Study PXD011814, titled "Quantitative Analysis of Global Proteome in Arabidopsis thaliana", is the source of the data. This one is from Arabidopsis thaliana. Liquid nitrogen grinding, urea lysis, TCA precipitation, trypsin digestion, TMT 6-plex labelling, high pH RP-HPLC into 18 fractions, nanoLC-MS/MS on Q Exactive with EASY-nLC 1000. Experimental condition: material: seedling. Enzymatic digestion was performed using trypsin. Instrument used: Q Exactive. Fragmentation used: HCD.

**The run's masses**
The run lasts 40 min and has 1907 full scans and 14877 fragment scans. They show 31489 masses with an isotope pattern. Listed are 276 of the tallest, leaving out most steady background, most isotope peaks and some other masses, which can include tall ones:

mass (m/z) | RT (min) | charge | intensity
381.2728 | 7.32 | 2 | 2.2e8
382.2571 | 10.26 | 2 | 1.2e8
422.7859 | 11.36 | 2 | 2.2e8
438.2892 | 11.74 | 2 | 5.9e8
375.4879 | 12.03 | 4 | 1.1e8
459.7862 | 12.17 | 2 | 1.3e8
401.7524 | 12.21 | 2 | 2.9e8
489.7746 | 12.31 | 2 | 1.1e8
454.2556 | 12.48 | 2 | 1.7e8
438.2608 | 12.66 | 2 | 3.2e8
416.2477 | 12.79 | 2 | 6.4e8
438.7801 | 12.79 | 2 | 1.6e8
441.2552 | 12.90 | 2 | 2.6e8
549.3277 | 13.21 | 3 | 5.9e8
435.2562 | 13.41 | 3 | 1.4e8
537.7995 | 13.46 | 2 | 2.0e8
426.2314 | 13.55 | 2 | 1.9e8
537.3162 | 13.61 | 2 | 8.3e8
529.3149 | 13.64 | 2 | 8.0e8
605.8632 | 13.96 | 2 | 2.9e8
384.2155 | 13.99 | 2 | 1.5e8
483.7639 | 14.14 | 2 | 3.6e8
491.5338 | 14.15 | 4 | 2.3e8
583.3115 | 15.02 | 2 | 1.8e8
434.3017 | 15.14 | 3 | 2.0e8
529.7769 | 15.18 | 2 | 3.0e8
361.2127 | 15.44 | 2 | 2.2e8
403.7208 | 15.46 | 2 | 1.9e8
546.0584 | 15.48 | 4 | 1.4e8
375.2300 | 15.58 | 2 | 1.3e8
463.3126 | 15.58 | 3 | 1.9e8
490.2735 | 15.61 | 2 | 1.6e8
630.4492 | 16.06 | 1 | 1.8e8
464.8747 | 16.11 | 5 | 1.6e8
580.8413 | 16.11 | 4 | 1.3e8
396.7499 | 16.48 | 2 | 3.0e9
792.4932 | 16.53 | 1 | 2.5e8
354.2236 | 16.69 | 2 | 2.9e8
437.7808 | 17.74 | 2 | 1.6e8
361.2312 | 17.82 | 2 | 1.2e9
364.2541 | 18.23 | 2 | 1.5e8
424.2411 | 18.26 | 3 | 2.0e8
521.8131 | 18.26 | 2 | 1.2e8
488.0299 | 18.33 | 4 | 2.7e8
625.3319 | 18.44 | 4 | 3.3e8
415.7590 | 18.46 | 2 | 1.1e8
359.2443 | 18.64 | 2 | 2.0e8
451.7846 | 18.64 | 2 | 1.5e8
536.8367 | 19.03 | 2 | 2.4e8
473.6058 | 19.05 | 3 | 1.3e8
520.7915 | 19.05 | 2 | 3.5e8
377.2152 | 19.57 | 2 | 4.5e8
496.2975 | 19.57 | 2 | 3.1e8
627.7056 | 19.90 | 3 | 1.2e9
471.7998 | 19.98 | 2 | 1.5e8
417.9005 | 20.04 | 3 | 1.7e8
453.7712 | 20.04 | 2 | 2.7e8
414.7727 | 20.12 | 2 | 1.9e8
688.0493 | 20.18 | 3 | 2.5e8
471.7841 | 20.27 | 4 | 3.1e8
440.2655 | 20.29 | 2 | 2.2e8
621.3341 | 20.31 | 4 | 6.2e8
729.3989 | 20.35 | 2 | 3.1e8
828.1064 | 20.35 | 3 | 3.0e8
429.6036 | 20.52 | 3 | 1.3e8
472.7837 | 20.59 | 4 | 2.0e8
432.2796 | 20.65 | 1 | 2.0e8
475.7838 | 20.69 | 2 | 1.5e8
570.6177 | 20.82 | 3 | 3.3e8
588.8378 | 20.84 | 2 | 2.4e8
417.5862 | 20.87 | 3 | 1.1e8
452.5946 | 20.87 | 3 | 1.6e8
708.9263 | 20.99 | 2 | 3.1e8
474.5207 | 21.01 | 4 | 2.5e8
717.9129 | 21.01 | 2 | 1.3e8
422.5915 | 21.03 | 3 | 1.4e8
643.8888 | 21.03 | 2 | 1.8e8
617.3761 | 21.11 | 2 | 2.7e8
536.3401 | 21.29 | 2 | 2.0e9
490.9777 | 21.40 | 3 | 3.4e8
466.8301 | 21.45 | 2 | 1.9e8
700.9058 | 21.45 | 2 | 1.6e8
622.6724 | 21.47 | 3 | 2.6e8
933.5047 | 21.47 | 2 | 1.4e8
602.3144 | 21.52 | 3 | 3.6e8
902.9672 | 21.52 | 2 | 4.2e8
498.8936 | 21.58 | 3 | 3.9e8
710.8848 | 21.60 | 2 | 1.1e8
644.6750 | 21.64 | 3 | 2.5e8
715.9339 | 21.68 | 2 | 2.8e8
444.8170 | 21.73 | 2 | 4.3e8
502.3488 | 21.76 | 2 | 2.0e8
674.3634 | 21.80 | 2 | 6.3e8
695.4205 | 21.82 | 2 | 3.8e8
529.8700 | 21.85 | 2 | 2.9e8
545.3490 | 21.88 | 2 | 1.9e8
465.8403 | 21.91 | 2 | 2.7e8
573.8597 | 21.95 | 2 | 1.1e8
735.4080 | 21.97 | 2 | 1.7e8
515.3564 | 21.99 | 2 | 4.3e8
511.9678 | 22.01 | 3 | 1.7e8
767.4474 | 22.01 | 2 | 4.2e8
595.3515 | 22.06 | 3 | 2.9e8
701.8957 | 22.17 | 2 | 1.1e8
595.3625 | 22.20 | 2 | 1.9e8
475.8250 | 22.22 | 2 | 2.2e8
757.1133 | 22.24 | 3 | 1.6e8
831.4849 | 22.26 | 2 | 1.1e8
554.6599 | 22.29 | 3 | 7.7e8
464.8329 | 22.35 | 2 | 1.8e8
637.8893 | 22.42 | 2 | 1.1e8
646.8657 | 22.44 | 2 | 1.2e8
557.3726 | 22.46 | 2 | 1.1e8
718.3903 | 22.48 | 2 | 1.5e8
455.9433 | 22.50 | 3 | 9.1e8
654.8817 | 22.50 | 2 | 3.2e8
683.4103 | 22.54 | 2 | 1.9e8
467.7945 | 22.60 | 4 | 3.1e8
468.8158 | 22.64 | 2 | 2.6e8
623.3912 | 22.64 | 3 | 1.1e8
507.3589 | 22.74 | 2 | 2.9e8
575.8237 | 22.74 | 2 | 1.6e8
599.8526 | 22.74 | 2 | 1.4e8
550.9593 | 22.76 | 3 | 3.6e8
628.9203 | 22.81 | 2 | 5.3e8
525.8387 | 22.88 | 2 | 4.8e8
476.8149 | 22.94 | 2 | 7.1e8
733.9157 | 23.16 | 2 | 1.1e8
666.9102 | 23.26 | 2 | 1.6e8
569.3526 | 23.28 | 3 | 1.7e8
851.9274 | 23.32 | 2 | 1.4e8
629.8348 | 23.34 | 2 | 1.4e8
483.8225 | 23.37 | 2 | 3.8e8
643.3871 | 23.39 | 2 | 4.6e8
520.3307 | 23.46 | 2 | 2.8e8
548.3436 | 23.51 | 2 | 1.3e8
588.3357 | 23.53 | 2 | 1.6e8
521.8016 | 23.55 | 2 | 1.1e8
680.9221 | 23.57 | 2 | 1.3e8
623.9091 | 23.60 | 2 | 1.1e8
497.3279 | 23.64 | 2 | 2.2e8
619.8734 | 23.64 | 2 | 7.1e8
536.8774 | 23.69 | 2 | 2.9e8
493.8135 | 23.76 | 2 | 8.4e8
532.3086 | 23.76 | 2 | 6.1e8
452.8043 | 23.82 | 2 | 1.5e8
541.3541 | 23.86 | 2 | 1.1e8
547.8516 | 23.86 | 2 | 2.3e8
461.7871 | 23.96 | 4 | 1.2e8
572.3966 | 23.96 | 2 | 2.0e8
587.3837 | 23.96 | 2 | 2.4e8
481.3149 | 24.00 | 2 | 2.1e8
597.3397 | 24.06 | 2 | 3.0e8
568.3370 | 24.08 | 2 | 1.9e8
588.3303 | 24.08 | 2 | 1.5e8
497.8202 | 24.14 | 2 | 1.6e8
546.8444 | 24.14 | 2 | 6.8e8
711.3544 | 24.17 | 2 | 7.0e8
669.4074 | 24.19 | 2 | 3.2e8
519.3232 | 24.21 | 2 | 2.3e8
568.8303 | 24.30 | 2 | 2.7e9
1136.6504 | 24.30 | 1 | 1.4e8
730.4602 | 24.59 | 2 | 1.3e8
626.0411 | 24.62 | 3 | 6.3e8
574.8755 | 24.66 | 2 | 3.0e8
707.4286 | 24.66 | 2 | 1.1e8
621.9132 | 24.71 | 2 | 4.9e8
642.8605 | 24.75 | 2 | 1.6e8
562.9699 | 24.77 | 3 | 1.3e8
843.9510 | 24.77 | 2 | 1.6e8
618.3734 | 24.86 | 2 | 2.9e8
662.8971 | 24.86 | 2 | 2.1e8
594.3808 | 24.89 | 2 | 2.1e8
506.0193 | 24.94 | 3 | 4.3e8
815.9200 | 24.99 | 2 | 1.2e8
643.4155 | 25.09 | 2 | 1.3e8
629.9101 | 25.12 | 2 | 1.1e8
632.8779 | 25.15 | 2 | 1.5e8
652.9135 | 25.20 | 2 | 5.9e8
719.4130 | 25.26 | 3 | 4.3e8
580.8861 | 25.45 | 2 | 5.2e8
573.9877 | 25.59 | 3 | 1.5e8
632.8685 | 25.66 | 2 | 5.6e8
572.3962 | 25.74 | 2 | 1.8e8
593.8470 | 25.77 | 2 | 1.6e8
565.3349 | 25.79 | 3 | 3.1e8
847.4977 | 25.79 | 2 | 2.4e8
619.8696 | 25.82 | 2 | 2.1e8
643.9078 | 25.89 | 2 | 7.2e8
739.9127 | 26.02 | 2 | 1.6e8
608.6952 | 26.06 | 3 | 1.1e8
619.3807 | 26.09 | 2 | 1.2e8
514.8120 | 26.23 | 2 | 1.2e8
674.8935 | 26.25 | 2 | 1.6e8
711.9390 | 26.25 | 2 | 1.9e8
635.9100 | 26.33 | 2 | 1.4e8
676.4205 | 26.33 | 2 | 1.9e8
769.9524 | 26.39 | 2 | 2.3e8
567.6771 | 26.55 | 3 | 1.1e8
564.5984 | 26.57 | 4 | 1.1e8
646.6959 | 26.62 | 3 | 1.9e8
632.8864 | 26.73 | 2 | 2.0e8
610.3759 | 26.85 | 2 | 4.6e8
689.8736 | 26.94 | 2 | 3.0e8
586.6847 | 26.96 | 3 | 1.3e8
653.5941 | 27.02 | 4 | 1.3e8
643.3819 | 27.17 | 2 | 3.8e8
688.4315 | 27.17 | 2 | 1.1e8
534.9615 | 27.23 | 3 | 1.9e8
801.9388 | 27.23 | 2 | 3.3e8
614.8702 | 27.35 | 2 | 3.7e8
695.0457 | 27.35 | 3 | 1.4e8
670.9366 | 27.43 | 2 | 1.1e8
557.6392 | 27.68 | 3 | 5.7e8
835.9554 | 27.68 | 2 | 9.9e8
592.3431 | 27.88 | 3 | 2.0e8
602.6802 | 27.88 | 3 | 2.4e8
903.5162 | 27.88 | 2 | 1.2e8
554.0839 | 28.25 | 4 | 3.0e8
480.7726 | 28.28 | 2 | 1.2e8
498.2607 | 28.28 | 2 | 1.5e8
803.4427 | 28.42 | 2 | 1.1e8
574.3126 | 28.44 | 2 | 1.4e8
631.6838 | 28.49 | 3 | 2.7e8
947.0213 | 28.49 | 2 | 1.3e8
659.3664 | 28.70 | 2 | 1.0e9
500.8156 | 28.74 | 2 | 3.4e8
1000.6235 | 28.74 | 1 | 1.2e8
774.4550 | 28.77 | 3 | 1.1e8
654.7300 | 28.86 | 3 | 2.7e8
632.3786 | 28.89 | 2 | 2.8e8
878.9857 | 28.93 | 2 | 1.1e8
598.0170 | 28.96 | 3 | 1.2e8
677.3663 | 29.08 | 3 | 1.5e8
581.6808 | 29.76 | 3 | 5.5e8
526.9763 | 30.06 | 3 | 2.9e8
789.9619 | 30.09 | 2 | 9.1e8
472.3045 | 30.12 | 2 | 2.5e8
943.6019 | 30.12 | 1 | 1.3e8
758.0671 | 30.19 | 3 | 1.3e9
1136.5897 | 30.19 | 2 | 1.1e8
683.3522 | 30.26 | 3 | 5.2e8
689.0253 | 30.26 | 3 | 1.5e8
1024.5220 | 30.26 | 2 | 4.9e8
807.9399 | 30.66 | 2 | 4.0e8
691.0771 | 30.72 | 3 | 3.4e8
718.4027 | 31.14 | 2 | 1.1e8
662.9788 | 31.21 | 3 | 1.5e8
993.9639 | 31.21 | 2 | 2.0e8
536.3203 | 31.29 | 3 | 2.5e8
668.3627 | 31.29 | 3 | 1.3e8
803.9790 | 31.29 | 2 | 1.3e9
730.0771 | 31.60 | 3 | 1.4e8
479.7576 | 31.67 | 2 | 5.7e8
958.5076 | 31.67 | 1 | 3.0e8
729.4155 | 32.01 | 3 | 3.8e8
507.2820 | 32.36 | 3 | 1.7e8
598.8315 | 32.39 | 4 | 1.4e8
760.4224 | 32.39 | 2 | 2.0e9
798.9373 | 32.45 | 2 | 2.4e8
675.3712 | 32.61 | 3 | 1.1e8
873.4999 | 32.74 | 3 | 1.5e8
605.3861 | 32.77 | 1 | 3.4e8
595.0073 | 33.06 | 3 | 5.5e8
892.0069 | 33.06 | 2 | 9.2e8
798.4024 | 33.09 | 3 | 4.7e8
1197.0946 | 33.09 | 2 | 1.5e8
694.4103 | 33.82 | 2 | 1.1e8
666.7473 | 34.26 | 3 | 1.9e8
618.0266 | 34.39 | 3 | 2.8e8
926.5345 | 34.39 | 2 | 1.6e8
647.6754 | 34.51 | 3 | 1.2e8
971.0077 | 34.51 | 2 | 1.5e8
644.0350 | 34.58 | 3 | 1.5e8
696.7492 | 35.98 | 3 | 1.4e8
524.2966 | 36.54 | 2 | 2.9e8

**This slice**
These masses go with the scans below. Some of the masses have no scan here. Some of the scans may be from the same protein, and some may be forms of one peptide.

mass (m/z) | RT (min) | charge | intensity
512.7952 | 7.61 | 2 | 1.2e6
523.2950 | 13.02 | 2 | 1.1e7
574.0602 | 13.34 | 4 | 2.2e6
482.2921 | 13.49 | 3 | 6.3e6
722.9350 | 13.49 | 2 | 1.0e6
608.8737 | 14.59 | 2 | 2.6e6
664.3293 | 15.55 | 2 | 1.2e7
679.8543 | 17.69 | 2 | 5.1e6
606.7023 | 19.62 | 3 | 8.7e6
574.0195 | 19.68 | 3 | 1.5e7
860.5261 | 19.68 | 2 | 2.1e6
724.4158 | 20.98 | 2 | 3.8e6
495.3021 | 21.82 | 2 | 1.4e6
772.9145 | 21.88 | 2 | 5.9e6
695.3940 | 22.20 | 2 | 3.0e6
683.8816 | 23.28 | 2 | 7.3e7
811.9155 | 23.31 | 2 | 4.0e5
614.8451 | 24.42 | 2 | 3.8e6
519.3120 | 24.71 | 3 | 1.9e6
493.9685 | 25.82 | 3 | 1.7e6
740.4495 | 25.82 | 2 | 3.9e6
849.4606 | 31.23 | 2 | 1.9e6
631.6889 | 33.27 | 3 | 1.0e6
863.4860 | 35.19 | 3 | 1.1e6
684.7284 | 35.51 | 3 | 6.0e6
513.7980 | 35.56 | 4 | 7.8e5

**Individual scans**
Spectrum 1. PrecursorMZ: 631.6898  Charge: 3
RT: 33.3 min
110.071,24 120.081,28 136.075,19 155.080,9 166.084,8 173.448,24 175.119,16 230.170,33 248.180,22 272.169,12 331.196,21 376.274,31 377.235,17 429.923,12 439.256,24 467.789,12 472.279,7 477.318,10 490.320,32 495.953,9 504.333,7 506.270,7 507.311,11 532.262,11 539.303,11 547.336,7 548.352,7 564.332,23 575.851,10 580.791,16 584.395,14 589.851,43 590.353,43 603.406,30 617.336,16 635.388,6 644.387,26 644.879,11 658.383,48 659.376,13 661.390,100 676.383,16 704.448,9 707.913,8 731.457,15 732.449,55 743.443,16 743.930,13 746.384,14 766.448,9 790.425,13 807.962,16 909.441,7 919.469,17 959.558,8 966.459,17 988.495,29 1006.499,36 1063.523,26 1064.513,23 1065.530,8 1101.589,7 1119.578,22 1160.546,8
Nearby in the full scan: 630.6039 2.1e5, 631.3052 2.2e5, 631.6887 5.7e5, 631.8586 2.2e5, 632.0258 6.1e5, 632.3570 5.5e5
Possible peptides:
1. (+229.16)-FGLEGGESLIPGMK(+229.16) [98%]
From: 2-oxoglutarate dehydrogenase, mitochondrial (At3g55410, F4IWV2)
Annotated peaks:
120.081: immonium F
230.170: tag ion
331.196: y4^2
376.274: y1
377.235: b1
507.311: y2
547.336: b3
564.332: y3
658.383: b4-H2O
661.390: y4
676.383: b4
790.425: b6
919.469: b7
988.495: b8-H2O
1006.499: b8
1101.589: b9-H2O
1119.578: b9
Apparently also in the isolation window: (+229.16)-FILEPPGYEMTPIR (3+, m/z 631.34): y1 175.119, b2 490.320, b3 603.406, y5 617.336, y6 746.384, y7 909.441, y8 966.459, y9 1063.523

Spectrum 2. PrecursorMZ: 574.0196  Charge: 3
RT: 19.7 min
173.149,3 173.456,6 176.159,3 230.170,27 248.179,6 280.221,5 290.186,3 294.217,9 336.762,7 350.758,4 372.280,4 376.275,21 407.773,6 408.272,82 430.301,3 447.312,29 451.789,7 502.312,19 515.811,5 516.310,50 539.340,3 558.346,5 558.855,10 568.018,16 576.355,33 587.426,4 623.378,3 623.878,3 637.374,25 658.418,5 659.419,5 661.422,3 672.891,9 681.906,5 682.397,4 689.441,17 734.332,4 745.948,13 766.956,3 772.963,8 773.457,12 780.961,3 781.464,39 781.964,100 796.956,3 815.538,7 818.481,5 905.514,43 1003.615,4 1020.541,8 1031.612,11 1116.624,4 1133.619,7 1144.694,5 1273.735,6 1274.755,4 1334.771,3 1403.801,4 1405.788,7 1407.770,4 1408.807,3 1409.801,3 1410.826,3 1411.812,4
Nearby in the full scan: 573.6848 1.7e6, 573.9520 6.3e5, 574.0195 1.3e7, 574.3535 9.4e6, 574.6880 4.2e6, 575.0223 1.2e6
Possible peptides:
1. (+229.16)-K(+229.16)IDSEIEAK(+229.16) [99%]
From: Eukaryotic translation initiation factor 4B1 (EIF4B1, Q9LIN5)
Annotated peaks:
230.170: tag ion
294.217: b1^2
350.758: b2^2
376.275: y1
408.272: b3^2
447.312: y2
451.789: b4^2
516.310: b5^2
558.346: y3-H2O
568.018: p-H2O^3
576.355: y3
587.426: b1
637.374: b7^2
672.891: b8^2
689.441: y4
815.538: b3
818.481: y5
905.514: y6
1003.615: a5
1020.541: y7
1031.612: b5
1133.619: y8
1144.694: b6
1273.735: b7

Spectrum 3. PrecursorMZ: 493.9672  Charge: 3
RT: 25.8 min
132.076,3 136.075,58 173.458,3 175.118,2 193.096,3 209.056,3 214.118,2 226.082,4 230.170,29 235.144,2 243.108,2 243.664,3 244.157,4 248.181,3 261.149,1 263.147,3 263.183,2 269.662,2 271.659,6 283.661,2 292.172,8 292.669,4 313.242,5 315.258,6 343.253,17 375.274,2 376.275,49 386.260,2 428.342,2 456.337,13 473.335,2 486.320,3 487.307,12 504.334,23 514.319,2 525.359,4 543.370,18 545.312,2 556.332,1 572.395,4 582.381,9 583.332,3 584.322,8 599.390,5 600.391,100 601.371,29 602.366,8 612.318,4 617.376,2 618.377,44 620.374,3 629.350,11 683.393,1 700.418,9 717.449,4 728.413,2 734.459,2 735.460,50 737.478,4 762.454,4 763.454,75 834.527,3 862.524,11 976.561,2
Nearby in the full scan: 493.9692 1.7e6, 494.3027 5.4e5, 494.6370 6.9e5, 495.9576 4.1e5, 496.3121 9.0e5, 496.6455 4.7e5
Possible peptides:
1. (+229.16)-LLSGYVNQK(+229.16) [99%]
From: Calreticulin-3 (CRT3, O04153)
Annotated peaks:
136.075: immonium Y
214.118: int. VN
230.170: tag ion
243.108: int. NQ
244.157: y2-NH3^2
315.258: a1
343.253: b1
376.275: y1
428.342: a2
456.337: b2
486.320: y2-H2O
487.307: y2-NH3
504.334: y2
525.359: b3-H2O
543.370: b3
572.395: a4
582.381: b4-H2O
600.391: b4
618.377: y3
700.418: y4-NH3
717.449: y4
735.460: a5
763.454: b5
834.527: a6
862.524: b6
976.561: b7

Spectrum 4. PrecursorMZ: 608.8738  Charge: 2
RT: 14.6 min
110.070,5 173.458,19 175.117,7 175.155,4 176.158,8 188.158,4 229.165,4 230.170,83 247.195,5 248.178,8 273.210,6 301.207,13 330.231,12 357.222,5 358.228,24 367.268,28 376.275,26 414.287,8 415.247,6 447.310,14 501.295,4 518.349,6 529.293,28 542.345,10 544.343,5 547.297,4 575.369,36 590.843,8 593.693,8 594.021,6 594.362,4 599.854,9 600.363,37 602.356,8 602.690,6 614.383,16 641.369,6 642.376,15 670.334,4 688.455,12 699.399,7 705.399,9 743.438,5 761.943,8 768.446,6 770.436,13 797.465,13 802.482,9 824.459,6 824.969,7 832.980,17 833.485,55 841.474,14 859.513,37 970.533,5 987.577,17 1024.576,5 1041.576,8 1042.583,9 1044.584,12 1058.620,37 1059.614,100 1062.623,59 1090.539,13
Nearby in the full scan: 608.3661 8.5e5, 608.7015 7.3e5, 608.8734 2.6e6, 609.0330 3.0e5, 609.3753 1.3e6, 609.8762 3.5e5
Possible peptides:
1. (+229.16)-QGNIGAAK(+229.16) [99%]
From: At1g07750/F24B9_13 (At1g07750, Q9LQQ3)
Annotated peaks:
230.170: tag ion
330.231: a1
358.228: b1
376.275: y1
415.247: b2
447.310: y2
501.295: a3
518.349: y3
529.293: b3
575.369: y4
600.363: p-NH3^2
614.383: a4
642.376: b4
688.455: y5
699.399: b5
770.436: b6
841.474: b7
859.513: y7

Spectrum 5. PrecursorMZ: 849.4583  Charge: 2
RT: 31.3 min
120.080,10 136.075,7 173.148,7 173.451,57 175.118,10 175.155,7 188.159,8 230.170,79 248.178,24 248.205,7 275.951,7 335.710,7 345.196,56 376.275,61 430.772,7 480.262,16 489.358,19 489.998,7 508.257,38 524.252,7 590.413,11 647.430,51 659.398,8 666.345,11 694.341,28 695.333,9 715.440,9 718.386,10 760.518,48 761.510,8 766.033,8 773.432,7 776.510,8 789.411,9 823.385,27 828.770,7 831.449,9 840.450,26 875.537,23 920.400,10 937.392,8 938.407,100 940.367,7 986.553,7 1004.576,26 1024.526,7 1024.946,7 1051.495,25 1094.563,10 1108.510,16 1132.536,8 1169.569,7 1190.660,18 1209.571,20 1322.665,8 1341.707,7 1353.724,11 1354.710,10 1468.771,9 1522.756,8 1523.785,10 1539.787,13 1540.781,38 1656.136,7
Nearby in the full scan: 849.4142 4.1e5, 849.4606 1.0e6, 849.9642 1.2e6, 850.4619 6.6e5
Possible peptides:
1. (+229.16)-DYWEDIGTIK(+229.16) [99%]
From: Probable glucose-1-phosphate adenylyltransferase large subunit, chloroplastic (At2g21590, Q9SIK1) (or a close relative)
Annotated peaks:
136.075: immonium Y
230.170: tag ion
345.196: b1
376.275: y1
480.262: a2
489.358: y2
508.257: b2
590.413: y3
647.430: y4
666.345: a3
694.341: b3
760.518: y5
823.385: b4
840.450: p-H2O^2
875.537: y6
920.400: b5-H2O
938.407: b5
986.553: y7-H2O
1004.576: y7
1051.495: b6
1108.510: b7
1190.660: y8
1209.571: b8
1322.665: b9
1353.724: y9

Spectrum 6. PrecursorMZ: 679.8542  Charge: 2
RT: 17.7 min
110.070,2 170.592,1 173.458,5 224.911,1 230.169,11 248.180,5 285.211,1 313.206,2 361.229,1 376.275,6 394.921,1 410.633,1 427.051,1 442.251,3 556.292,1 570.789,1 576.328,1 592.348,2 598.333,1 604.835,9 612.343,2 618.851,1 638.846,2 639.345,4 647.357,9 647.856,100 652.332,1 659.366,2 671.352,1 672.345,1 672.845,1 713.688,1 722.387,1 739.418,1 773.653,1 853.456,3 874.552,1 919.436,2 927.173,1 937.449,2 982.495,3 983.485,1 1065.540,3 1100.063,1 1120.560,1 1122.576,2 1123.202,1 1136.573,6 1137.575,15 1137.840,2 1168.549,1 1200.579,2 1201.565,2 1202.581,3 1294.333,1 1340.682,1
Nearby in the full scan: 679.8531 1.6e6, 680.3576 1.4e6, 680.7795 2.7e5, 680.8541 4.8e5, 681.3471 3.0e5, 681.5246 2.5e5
Possible peptides:
1. (+229.16)-M(+15.99)ENFSEK(+229.16) [90%]
From: Methylesterase 2 (MES2, O80476)
Annotated peaks:
230.169: tag ion
376.275: y1
442.251: b2-CH4SO
556.292: b3-CH4SO
592.348: y3
647.856: p-CH4SO^2
722.387: y4-NH3
739.418: y4
853.456: y5
919.436: b6-CH4SO
982.495: y6

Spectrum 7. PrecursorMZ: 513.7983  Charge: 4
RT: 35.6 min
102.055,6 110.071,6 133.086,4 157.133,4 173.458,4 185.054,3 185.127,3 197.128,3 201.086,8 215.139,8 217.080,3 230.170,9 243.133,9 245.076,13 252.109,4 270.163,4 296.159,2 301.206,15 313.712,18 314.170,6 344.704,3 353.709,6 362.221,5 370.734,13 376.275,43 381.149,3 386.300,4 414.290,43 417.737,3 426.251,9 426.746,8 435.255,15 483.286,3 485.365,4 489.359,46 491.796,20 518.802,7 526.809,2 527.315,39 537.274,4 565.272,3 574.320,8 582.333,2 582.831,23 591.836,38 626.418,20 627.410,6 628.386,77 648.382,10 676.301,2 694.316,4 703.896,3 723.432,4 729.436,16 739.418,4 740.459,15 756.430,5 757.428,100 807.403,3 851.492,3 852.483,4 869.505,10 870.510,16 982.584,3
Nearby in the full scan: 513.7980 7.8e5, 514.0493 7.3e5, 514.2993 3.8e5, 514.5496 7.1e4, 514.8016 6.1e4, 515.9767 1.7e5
Possible peptides:
1. (+229.16)-ALVDELEALENHLK(+229.16) [99%]
From: Glutathione S-transferase DHAR2 (DHAR2, Q9FRL8)
Annotated peaks:
102.055: immonium E
110.071: immonium H
157.133: int. AL-CO
185.127: int. AL
201.086: int. EA
215.139: int. EL-CO
217.080: int. DE-CO
230.170: tag ion
243.133: int. EL
245.076: int. DE
252.109: int. NH
296.159: int. LEA-H2O
301.206: b1
313.712: y3^2
314.170: int. LEA
362.221: y4-NH3^2
370.734: y4^2
376.275: y1
381.149: int. ENH
386.300: a2
414.290: b2
426.251: y5-H2O^2
426.746: y5-NH3^2
435.255: y5^2
483.286: y6-NH3^2
485.365: a3
489.359: y2
491.796: y6^2
518.802: y7-NH3^2
527.315: y7^2
582.831: y8-H2O^2
591.836: y8^2
626.418: y3
628.386: b4
648.382: y9^2
703.896: y10-H2O^2
723.432: y4-NH3
729.436: a5
739.418: b5-H2O
740.459: y4
757.428: b5
851.492: y5-H2O
852.483: y5-NH3
869.505: y5
870.510: b6
982.584: y6

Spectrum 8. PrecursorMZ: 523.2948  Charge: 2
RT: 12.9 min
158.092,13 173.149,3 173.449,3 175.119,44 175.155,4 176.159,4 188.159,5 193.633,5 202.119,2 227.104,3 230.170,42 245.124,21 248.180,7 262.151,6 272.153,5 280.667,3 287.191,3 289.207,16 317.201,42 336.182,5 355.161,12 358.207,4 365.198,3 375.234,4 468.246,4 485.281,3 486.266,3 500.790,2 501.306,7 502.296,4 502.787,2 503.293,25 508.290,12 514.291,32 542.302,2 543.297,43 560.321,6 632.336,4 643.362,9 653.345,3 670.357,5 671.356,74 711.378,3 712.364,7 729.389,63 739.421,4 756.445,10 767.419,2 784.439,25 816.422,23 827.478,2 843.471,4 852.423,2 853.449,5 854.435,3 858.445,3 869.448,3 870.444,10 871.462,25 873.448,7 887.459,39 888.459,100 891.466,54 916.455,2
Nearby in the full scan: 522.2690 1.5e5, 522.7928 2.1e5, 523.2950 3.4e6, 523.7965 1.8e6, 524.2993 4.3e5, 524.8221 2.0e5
Possible peptides:
1. (+229.16)-SPEQISR [99%]
From: 2-oxoglutarate dehydrogenase, mitochondrial (At3g55410, F4IWV2)
Annotated peaks:
158.092: y1-NH3
175.119: y1
227.104: int. PE
230.170: tag ion
245.124: y2-NH3
262.151: y2
289.207: a1
317.201: b1
355.161: int. PEQ
358.207: y3-NH3
365.198: y6^2
375.234: y3
468.246: int. PEQI
485.281: y4-H2O
486.266: y4-NH3
503.293: y4
514.291: p-H2O^2
543.297: b3
632.336: y5
643.362: a4
653.345: b4-H2O
671.356: b4
711.378: y6-H2O
712.364: y6-NH3
729.389: y6
756.445: a5
767.419: b5-NH3
784.439: b5

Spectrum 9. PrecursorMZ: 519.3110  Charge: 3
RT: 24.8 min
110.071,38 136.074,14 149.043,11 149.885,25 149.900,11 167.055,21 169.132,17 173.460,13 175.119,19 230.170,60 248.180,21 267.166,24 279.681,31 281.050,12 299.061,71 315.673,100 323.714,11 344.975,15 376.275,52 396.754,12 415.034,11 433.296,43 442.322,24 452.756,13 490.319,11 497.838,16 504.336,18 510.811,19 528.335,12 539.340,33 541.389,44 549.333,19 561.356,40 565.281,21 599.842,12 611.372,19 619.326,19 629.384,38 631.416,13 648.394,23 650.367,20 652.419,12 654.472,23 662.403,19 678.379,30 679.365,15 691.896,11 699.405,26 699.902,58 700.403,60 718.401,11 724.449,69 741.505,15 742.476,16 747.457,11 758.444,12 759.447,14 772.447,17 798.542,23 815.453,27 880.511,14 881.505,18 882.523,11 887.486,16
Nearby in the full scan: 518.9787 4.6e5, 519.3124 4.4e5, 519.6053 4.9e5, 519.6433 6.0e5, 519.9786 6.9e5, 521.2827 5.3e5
Possible peptides:
1. (+229.16)-FLREELYK(+229.16) [70%]
From: Protein phosphatase 2C 57 (PPH1, P49599), if the peptide is right
Annotated peaks:
136.074: immonium Y
230.170: tag ion
323.714: b3^2
376.275: y1
452.756: b5^2
490.319: b2
539.340: y2
652.419: y3
887.486: b5-NH3

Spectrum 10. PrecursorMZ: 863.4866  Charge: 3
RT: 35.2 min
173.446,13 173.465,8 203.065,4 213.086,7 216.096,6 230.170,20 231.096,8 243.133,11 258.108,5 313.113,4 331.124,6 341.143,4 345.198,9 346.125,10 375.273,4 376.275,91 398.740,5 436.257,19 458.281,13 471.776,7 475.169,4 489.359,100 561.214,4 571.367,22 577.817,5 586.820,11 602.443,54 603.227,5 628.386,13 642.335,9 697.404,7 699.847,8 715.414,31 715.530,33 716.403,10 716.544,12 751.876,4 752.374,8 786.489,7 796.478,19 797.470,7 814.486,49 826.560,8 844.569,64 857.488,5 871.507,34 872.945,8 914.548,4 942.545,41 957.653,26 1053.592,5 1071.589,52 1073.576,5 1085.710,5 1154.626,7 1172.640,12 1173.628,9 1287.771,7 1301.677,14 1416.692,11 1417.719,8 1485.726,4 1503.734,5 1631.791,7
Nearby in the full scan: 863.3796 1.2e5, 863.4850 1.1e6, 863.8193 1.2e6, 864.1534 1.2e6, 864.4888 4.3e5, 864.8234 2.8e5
Possible peptides:
1. (+229.16)-DILGSVGAETEDSQIELLLK(+229.16) [99%]
From: Large ribosomal subunit protein P2z (RPP2A, P51407)
Annotated peaks:
203.065: int. DS
213.086: int. ET-H2O
216.096: int. SQ
230.170: tag ion
231.096: int. ET
243.133: int. IE
258.108: int. GAE
313.113: int. DSQ-H2O
331.124: int. DSQ
345.198: b1
346.125: int. TED
376.275: y1
458.281: b2
475.169: int. ETED
489.359: y2
571.367: b3
602.443: y3
628.386: b4
697.404: b5-H2O
715.414: b5
715.530: y4
786.489: a6
796.478: b6-H2O
814.486: b6
826.560: y5-H2O
844.569: y5
857.488: p-H2O^3
871.507: b7
914.548: a8
942.545: b8
957.653: y6
1071.589: b9
1085.710: y7
1154.626: b10-H2O
1172.640: b10
1287.771: y9
1301.677: b11
1416.692: b12
1485.726: b13-H2O
1503.734: b13
1631.791: b14

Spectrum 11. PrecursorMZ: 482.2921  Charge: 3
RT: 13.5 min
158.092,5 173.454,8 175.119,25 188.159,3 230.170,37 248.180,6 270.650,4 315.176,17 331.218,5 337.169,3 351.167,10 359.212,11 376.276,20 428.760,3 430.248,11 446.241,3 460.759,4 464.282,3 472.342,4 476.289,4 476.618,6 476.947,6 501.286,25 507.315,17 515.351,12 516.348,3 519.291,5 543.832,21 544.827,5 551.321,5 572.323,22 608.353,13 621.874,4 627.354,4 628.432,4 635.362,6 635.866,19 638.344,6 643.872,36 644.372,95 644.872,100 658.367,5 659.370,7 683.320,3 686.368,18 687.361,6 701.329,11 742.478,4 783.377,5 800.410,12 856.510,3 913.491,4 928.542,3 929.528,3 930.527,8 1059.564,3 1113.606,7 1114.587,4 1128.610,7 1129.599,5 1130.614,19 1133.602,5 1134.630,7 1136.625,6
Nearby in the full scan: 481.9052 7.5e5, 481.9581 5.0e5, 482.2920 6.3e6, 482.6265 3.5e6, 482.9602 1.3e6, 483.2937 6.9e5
Possible peptides:
1. (+229.16)-EAAANNLK(+229.16)R [99%]
From: Serine/threonine-protein phosphatase 2A 65 kDa regulatory subunit A alpha isoform (PP2AA1, Q38845) (or a close relative)
Annotated peaks:
158.092: y1-NH3
175.119: y1
230.170: tag ion
331.218: a1
359.212: b1
428.760: y5-NH3^2
430.248: b2
464.282: y6-NH3^2
476.289: p-H2O^3
476.618: p-NH3^3
476.947: p-NH3^3 M+1
501.286: b3
515.351: y2-NH3
543.832: y8^2
572.323: b4
628.432: y3-NH3
658.367: a5
686.368: b5
742.478: y4-NH3
783.377: b6-NH3
800.410: b6
913.491: b7

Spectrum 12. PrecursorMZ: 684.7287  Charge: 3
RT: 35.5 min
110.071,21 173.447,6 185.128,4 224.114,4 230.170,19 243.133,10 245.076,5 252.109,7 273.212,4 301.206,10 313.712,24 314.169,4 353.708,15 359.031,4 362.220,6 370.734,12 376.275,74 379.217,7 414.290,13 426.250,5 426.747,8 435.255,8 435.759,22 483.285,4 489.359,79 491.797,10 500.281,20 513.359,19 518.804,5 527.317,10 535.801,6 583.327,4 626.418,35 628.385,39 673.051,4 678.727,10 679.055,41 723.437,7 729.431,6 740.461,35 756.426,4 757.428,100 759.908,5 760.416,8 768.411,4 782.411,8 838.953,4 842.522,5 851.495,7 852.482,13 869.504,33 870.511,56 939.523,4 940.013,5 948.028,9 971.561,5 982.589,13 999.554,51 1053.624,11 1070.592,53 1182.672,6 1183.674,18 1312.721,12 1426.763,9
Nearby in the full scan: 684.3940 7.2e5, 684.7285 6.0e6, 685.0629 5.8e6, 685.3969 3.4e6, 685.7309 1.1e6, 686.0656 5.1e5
The same neutral mass as scan 7, in a different charge state and at about the same time. Shared peaks include scan 7's y3^2, y4, y4^2, y5, y5^2, y6, y6^2 and y7^2.
Possible peptides:
1. (+229.16)-ALVDELEALENHLK(+229.16) [99%]
From: Glutathione S-transferase DHAR2 (DHAR2, Q9FRL8)
Annotated peaks:
110.071: immonium H
185.128: int. AL
224.114: int. NH-CO
230.170: tag ion
243.133: int. EL
245.076: int. DE
252.109: int. NH
273.212: a1
301.206: b1
313.712: y3^2
314.169: int. LEA
362.220: y4-NH3^2
370.734: y4^2
376.275: y1
414.290: b2
426.250: y5-H2O^2
426.747: y5-NH3^2
435.255: y5^2
483.285: y6-NH3^2
489.359: y2
491.797: y6^2
513.359: b3
518.804: y7-NH3^2
527.317: y7^2
583.327: y8-NH3^2
626.418: y3
628.385: b4
678.727: p-H2O^3
679.055: p-NH3^3
723.437: y4-NH3
729.431: a5
740.461: y4
757.428: b5
782.411: b12^2
838.953: b13^2
842.522: a6
851.495: y5-H2O
852.482: y5-NH3
869.504: y5
870.511: b6
971.561: a7
982.589: y6
999.554: b7
1053.624: y7
1070.592: b8
1182.672: y8
1183.674: b9
1312.721: b10
1426.763: b11

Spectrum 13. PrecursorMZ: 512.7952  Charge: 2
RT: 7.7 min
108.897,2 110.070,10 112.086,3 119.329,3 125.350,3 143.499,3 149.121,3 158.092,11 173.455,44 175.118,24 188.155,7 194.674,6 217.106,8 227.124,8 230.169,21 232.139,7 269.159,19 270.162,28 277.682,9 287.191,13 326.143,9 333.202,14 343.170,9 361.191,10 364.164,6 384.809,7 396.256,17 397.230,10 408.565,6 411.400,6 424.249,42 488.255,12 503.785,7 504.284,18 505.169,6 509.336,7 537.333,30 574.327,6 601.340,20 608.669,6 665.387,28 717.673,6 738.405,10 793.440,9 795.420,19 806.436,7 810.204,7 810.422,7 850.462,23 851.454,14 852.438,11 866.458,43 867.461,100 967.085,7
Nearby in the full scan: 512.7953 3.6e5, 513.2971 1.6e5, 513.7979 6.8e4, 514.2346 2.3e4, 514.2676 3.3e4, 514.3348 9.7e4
Possible peptides:
1. (+229.16)-GHLQQGR [99%]
From: 26S proteasome non-ATPase regulatory subunit 1 homolog A (RPN2A, O48844) (or a close relative)
Annotated peaks:
110.070: immonium H
112.086: immonium R-NH3
158.092: y1-NH3
175.118: y1
230.169: tag ion
232.139: y2
287.191: b1
333.202: b4^2
343.170: y3-NH3
361.191: y6-NH3^2
396.256: a2
397.230: b5^2
424.249: b2
488.255: y4
503.785: p-H2O^2
504.284: p-NH3^2
509.336: a3
537.333: b3
601.340: y5
665.387: b4
738.405: y6
793.440: b5
850.462: b6

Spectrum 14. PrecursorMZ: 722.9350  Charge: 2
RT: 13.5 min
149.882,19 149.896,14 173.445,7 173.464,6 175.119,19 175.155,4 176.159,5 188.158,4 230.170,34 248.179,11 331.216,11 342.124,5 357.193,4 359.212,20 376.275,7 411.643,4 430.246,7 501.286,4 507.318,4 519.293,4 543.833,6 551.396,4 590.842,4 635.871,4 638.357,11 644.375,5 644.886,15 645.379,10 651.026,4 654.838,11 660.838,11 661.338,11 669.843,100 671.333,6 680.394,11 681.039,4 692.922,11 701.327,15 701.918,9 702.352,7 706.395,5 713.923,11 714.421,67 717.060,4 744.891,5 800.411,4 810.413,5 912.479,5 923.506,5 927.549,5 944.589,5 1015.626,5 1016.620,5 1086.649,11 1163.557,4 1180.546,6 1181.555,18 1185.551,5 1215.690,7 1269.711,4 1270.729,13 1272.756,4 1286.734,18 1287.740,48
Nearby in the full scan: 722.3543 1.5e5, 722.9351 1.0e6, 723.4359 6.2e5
The same neutral mass as scan 11, in a different charge state and at about the same time. The peaks in common include scan 11's b1, b2, b3, b6, y1 and y8^2.
Possible peptides:
1. (+229.16)-EAAANNLK(+229.16)R [95%]
From: Serine/threonine-protein phosphatase 2A 65 kDa regulatory subunit A alpha isoform (PP2AA1, Q38845) (or a close relative)
Annotated peaks:
175.119: y1
230.170: tag ion
331.216: a1
359.212: b1
430.246: b2
501.286: b3
543.833: y8^2
635.871: b8^2
713.923: p-H2O^2
714.421: p-NH3^2
800.411: b6
927.549: y6-NH3
944.589: y6
1015.626: y7
1086.649: y8
1270.729: b8

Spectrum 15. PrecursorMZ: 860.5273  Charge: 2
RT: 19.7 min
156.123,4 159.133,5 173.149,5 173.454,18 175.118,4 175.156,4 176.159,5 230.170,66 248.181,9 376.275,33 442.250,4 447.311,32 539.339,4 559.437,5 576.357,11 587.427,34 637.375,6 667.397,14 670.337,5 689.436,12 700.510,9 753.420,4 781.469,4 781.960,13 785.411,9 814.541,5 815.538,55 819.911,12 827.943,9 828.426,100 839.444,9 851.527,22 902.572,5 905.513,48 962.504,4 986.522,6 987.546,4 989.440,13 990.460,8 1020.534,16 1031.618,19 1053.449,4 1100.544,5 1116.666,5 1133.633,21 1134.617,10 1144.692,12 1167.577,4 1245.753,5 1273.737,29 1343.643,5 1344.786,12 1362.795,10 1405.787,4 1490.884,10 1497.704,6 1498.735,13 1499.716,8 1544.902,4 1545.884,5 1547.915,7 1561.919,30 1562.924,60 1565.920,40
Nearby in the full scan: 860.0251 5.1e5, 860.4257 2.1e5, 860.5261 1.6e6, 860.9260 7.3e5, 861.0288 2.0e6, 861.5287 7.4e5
The same neutral mass as scan 2, at another charge and at about the same time. Recurring here: that scan's b7^2, y1, y2, y3, y4, y6, y7 and y8.
Possible peptides:
1. (+229.16)-K(+229.16)IDSEIEAK(+229.16) [99%]
From: Eukaryotic translation initiation factor 4B1 (EIF4B1, Q9LIN5)
Annotated peaks:
230.170: tag ion
376.275: y1
447.311: y2
559.437: a1
576.357: y3
587.427: b1
637.375: b7^2
689.436: y4
700.510: b2
815.538: b3
851.527: p-H2O^2
902.572: b4
905.513: y6
1020.534: y7
1031.618: b5
1133.633: y8
1144.692: b6
1273.737: b7
1344.786: b8

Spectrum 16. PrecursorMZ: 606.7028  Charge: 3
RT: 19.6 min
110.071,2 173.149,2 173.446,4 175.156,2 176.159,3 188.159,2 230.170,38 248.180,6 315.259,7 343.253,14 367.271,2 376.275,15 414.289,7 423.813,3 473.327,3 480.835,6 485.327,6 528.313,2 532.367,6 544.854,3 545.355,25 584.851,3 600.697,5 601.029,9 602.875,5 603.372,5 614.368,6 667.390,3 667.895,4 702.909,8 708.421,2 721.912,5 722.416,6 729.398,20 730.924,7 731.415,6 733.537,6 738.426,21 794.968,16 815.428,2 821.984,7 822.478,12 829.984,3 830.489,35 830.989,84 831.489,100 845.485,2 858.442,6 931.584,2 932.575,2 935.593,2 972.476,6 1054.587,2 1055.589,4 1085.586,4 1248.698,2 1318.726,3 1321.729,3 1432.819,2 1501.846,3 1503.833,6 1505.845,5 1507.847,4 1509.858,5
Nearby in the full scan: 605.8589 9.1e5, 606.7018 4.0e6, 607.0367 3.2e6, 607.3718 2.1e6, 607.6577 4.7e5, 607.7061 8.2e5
Possible peptides:
1. (+229.16)-LAAEDENIK(+229.16)K(+229.16) [99%]
From: Neurofilament protein-like protein (At3g05900, F4J9K9)
Annotated peaks:
230.170: tag ion
315.259: a1
343.253: b1
367.271: y2^2
376.275: y1
414.289: b2
423.813: y3^2
480.835: y4^2
485.327: b3
545.355: y5^2
600.697: p-H2O^3
601.029: p-NH3^3
602.875: y6^2
603.372: y6^2 M+1
614.368: b4
667.390: y7^2
667.895: y7^2 M+1
702.909: y8^2
721.912: b9^2
722.416: b9^2 M+1
729.398: b5
733.537: y2
738.426: y9^2
858.442: b6
972.476: b7

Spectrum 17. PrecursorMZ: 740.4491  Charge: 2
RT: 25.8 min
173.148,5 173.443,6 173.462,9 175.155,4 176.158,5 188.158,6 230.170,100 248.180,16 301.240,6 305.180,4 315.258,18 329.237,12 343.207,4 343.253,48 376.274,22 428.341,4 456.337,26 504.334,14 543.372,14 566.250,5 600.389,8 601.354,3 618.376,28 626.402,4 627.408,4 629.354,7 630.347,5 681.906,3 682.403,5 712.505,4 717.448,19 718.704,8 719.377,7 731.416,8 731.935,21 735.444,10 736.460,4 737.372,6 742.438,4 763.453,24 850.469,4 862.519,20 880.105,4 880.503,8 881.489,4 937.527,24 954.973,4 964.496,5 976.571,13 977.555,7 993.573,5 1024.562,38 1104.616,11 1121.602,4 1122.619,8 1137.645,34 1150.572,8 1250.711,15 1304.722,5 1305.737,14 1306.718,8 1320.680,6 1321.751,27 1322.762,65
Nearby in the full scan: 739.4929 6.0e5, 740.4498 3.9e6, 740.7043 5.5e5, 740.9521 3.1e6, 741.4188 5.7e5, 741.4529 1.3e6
The same neutral mass as scan 3, in a different charge state and at about the same time. Shared peaks include scan 3's b4, b5, b6, b7, y1, y2, y3 and y4.
Possible peptides:
1. (+229.16)-LLSGYVNQK(+229.16) [99%]
From: Calreticulin-3 (CRT3, O04153)
Annotated peaks:
230.170: tag ion
315.258: a1
343.253: b1
376.274: y1
428.341: a2
456.337: b2
504.334: y2
543.372: b3
600.389: b4
601.354: y3-NH3
618.376: y3
717.448: y4
731.935: p-NH3^2
763.453: b5
862.519: b6
880.503: y5
937.527: y6
976.571: b7
1024.562: y7
1104.616: b8
1137.645: y8

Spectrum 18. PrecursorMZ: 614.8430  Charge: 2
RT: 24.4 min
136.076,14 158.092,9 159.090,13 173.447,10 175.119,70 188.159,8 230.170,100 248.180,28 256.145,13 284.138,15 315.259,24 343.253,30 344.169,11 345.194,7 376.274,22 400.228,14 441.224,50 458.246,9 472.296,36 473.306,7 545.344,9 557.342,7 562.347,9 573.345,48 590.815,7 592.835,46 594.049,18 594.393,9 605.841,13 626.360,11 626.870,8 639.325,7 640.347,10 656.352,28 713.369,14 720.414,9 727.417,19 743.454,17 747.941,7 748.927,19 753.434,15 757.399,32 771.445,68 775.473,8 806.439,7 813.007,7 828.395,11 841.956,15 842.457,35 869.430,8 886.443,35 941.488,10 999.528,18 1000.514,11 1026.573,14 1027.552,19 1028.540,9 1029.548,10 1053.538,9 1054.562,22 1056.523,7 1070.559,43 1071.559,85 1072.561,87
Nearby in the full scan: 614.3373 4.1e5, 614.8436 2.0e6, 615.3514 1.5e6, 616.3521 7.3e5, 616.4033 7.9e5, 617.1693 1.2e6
Possible peptides:
1. (+229.16)-IETPTPWR [90%]
From: 2-oxoglutarate dehydrogenase, mitochondrial (At3g55410, F4IWV2)
Annotated peaks:
158.092: y1-NH3
159.090: immonium W
175.119: y1
230.170: tag ion
315.259: a1
343.253: b1
344.169: y2-NH3
441.224: y3-NH3
458.246: y3
472.296: b2
545.344: a3
573.345: b3
605.841: p-H2O^2
639.325: y5-NH3
656.352: y5
743.454: a5
753.434: b5-H2O
757.399: y6
771.445: b5
886.443: y7

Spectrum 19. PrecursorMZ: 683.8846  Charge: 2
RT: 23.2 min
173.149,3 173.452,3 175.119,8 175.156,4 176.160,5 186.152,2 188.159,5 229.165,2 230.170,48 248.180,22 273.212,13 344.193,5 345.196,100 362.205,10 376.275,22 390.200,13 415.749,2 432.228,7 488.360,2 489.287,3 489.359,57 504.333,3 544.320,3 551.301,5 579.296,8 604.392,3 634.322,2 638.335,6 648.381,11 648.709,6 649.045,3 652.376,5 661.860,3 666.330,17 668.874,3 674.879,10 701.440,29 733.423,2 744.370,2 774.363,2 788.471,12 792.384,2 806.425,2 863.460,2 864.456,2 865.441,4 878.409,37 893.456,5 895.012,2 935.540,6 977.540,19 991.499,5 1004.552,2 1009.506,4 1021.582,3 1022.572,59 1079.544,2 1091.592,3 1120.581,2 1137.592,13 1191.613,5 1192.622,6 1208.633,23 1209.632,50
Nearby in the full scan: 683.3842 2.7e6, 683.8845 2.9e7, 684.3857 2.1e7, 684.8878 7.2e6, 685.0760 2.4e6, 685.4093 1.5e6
Possible peptides:
1. (+229.16)-N(+0.98)SFSPDLK(+229.16) [99%]
From: 29 kDa ribonucleoprotein, chloroplastic (CP29A, Q43349)
Annotated peaks:
230.170: tag ion
345.196: b1
376.275: y1
432.228: b2
489.359: y2
551.301: a3
579.296: b3
604.392: y3
638.335: a4
666.330: b4
674.879: p-H2O^2
701.440: y4
788.471: y5
878.409: b6
935.540: y6
991.499: b7
1004.552: y7-H2O
1022.572: y7

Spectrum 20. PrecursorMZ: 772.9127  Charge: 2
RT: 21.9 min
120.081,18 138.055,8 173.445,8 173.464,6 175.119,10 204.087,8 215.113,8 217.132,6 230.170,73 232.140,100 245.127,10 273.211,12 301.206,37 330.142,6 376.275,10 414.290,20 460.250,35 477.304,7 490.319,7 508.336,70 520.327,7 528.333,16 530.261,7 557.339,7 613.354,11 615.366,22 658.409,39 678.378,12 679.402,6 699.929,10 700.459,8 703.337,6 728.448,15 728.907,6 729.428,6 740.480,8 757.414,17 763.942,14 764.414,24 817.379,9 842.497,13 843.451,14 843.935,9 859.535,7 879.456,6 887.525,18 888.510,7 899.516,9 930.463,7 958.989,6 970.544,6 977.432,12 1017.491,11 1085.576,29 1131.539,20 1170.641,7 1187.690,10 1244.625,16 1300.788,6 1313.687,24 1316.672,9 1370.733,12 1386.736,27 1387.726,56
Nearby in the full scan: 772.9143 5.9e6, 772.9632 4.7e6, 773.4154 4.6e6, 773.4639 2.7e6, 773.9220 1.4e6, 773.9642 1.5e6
Possible peptides:
1. (+229.16)-AINSLNGADLDGR [99%]
From: 29 kDa ribonucleoprotein, chloroplastic (CP29A, Q43349)
Annotated peaks:
175.119: y1
215.113: y2-NH3
230.170: tag ion
232.140: y2
273.211: a1
301.206: b1
330.142: y3-NH3
414.290: b2
460.250: y4
528.333: b3
615.366: b4
700.459: a5
703.337: y7
728.448: b5
817.379: y8
842.497: b6
899.516: b7
930.463: y9
970.544: b8
1017.491: y10
1085.576: b9
1131.539: y11
1244.625: y12
1313.687: b11

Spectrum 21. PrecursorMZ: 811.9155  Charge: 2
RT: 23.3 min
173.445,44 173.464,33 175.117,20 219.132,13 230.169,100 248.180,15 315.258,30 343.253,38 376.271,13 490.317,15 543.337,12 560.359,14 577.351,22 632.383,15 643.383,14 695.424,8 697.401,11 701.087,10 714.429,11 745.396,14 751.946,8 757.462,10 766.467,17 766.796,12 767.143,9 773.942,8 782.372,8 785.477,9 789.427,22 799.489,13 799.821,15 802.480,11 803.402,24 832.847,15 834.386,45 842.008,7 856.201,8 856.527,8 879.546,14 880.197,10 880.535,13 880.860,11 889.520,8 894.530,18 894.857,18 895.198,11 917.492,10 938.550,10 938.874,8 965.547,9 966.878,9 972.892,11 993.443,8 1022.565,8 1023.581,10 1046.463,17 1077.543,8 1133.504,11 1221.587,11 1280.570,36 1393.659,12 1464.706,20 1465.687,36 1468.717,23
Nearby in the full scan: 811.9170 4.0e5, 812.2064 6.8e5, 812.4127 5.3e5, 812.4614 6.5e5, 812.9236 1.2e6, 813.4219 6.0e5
Possible peptides:
1. (+229.16)-IFSPDQC(+57.02)SGINR [90%]
From: Auxin efflux carrier component 3 (PIN3, Q9S7Z8) (or a close relative)
Annotated peaks:
175.117: y1
230.169: tag ion
315.258: a1
343.253: b1
490.317: b2
577.351: b3
789.427: b5
803.402: p-NH3^2
834.386: y7
917.492: b6
1046.463: y9
1077.543: b7
1133.504: y10
1221.587: b9
1280.570: y11

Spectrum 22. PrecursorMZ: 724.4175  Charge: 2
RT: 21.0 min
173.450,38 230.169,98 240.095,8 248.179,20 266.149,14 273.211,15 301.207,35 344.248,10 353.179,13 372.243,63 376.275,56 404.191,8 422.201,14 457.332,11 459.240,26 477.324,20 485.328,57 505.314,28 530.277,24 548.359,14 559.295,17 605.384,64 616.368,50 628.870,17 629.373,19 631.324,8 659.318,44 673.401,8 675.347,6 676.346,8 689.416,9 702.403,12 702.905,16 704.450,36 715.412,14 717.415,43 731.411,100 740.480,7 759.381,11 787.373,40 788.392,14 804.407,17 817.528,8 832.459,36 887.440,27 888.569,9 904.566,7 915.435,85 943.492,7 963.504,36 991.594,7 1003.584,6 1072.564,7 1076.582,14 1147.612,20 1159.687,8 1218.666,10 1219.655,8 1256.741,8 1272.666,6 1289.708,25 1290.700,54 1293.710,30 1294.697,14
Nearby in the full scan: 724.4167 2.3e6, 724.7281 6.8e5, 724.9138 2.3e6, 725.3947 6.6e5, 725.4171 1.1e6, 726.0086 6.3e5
Possible peptides:
1. (+229.16)-AAIMTPEEK(+229.16) [99%]
From: Protein NRT1/ PTR FAMILY 2.10 (NPF2.10, Q944G5)
Annotated peaks:
230.169: tag ion
273.211: a1
301.207: b1
344.248: a2
372.243: b2
376.275: y1
457.332: a3
485.328: b3
505.314: y2
530.277: y7-NH3^2
616.368: b4
689.416: a5
715.412: p-H2O^2
717.415: b5
731.411: y4
832.459: y5
963.504: y6
1076.582: y7
1147.612: y8

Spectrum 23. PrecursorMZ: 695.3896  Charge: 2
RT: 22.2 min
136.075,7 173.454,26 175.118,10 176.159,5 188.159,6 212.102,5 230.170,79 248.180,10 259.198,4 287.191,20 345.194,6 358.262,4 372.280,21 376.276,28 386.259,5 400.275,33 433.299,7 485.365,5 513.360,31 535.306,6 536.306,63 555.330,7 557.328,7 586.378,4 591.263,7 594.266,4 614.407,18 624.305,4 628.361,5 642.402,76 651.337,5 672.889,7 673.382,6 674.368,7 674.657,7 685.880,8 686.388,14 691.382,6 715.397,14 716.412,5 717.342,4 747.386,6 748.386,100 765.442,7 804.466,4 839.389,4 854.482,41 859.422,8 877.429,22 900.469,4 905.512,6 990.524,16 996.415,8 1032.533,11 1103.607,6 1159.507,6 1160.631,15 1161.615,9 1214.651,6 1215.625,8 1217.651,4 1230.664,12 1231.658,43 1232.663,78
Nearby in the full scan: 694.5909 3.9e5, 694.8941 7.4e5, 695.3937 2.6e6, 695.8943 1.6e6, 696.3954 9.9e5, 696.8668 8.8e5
Possible peptides:
1. (+229.16)-GLLEPDC(+57.02)K(+229.16) [90%]
From: Long chain acyl-CoA synthetase 1 (LACS1, O22898)
Annotated peaks:
230.170: tag ion
259.198: a1
287.191: b1
358.262: y1-H2O
372.280: a2
376.276: y1
400.275: b2
485.365: a3
513.360: b3
536.306: y2
614.407: a4
642.402: b4
651.337: y3
686.388: p-H2O^2
748.386: y4
854.482: b6
859.422: y5-H2O
877.429: y5
1103.607: y7
Apparently also in the isolation window: (+229.16)-GVVTLEEGK(+229.16) (2+, m/z 695.42): b2 386.259, y2 433.299, b4 586.378, y4 691.382, y5 804.466, y6 905.512

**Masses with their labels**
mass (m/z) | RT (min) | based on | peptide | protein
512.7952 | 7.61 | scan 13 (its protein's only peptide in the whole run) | (+229.16)-GHLQQGR | RPN2A (or a close relative) (rests on one peptide)
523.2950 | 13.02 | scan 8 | (+229.16)-SPEQISR | 2-oxoglutarate dehydrogenase, mitochondrial (F4IWV2)
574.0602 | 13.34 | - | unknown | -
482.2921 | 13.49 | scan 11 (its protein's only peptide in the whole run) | (+229.16)-EAAANNLK(+229.16)R | PP2AA1 (or a close relative) (rests on one peptide)
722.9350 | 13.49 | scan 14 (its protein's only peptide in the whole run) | (+229.16)-EAAANNLK(+229.16)R | PP2AA1 (or a close relative) (rests on one peptide)
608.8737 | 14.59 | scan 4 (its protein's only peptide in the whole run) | (+229.16)-QGNIGAAK(+229.16) | At1g07750/F24B9_13 (Q9LQQ3) (rests on one peptide)
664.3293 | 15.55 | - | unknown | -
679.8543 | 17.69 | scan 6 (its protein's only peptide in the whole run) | (+229.16)-M(+15.99)ENFSEK(+229.16) | MES2 (rests on one peptide)
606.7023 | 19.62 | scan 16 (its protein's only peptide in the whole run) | (+229.16)-LAAEDENIK(+229.16)K(+229.16) | Neurofilament protein-like protein (F4J9K9) (rests on one peptide)
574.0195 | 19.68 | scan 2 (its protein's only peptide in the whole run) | (+229.16)-K(+229.16)IDSEIEAK(+229.16) | EIF4B1 (rests on one peptide)
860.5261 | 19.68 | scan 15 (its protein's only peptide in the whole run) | (+229.16)-K(+229.16)IDSEIEAK(+229.16) | EIF4B1 (rests on one peptide)
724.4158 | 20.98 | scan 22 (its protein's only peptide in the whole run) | (+229.16)-AAIMTPEEK(+229.16) | NPF2.10 (rests on one peptide)
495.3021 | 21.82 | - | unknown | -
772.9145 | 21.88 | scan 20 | (+229.16)-AINSLNGADLDGR | CP29A
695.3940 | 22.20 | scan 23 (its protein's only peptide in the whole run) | (+229.16)-GLLEPDC(+57.02)K(+229.16) | LACS1 (rests on one peptide)
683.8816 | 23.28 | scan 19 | (+229.16)-N(+0.98)SFSPDLK(+229.16) | CP29A
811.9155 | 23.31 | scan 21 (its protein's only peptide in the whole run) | (+229.16)-IFSPDQC(+57.02)SGINR | PIN3 (or a close relative) (rests on one peptide)
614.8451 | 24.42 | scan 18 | (+229.16)-IETPTPWR | 2-oxoglutarate dehydrogenase, mitochondrial (F4IWV2)
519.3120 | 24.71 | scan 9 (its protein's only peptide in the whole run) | (+229.16)-FLREELYK(+229.16) (uncertain) | PPH1, if the peptide is right (rests on one peptide)
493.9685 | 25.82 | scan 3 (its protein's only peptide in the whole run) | (+229.16)-LLSGYVNQK(+229.16) | CRT3 (rests on one peptide)
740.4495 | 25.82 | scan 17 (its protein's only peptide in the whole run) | (+229.16)-LLSGYVNQK(+229.16) | CRT3 (rests on one peptide)
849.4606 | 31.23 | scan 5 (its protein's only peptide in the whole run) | (+229.16)-DYWEDIGTIK(+229.16) | At2g21590 (or a close relative) (rests on one peptide)
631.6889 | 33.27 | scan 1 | (+229.16)-FGLEGGESLIPGMK(+229.16) | 2-oxoglutarate dehydrogenase, mitochondrial (F4IWV2)
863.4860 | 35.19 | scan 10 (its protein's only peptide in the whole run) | (+229.16)-DILGSVGAETEDSQIELLLK(+229.16) | RPP2A (rests on one peptide)
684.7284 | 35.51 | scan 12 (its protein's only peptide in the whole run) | (+229.16)-ALVDELEALENHLK(+229.16) | DHAR2 (rests on one peptide)
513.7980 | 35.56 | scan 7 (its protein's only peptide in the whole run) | (+229.16)-ALVDELEALENHLK(+229.16) | DHAR2 (rests on one peptide)

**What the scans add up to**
- Scans 1, 8 and 18: 3 peptides of 2-oxoglutarate dehydrogenase, mitochondrial (At3g55410, F4IWV2). These scans cover residues 223-230, 263-276 and 581-587 of its 1017 residues.
- Scans 19 and 20: 2 peptides of 29 kDa ribonucleoprotein, chloroplastic (CP29A, Q43349). These scans cover residues 93-100 and 314-326 of its 342 residues.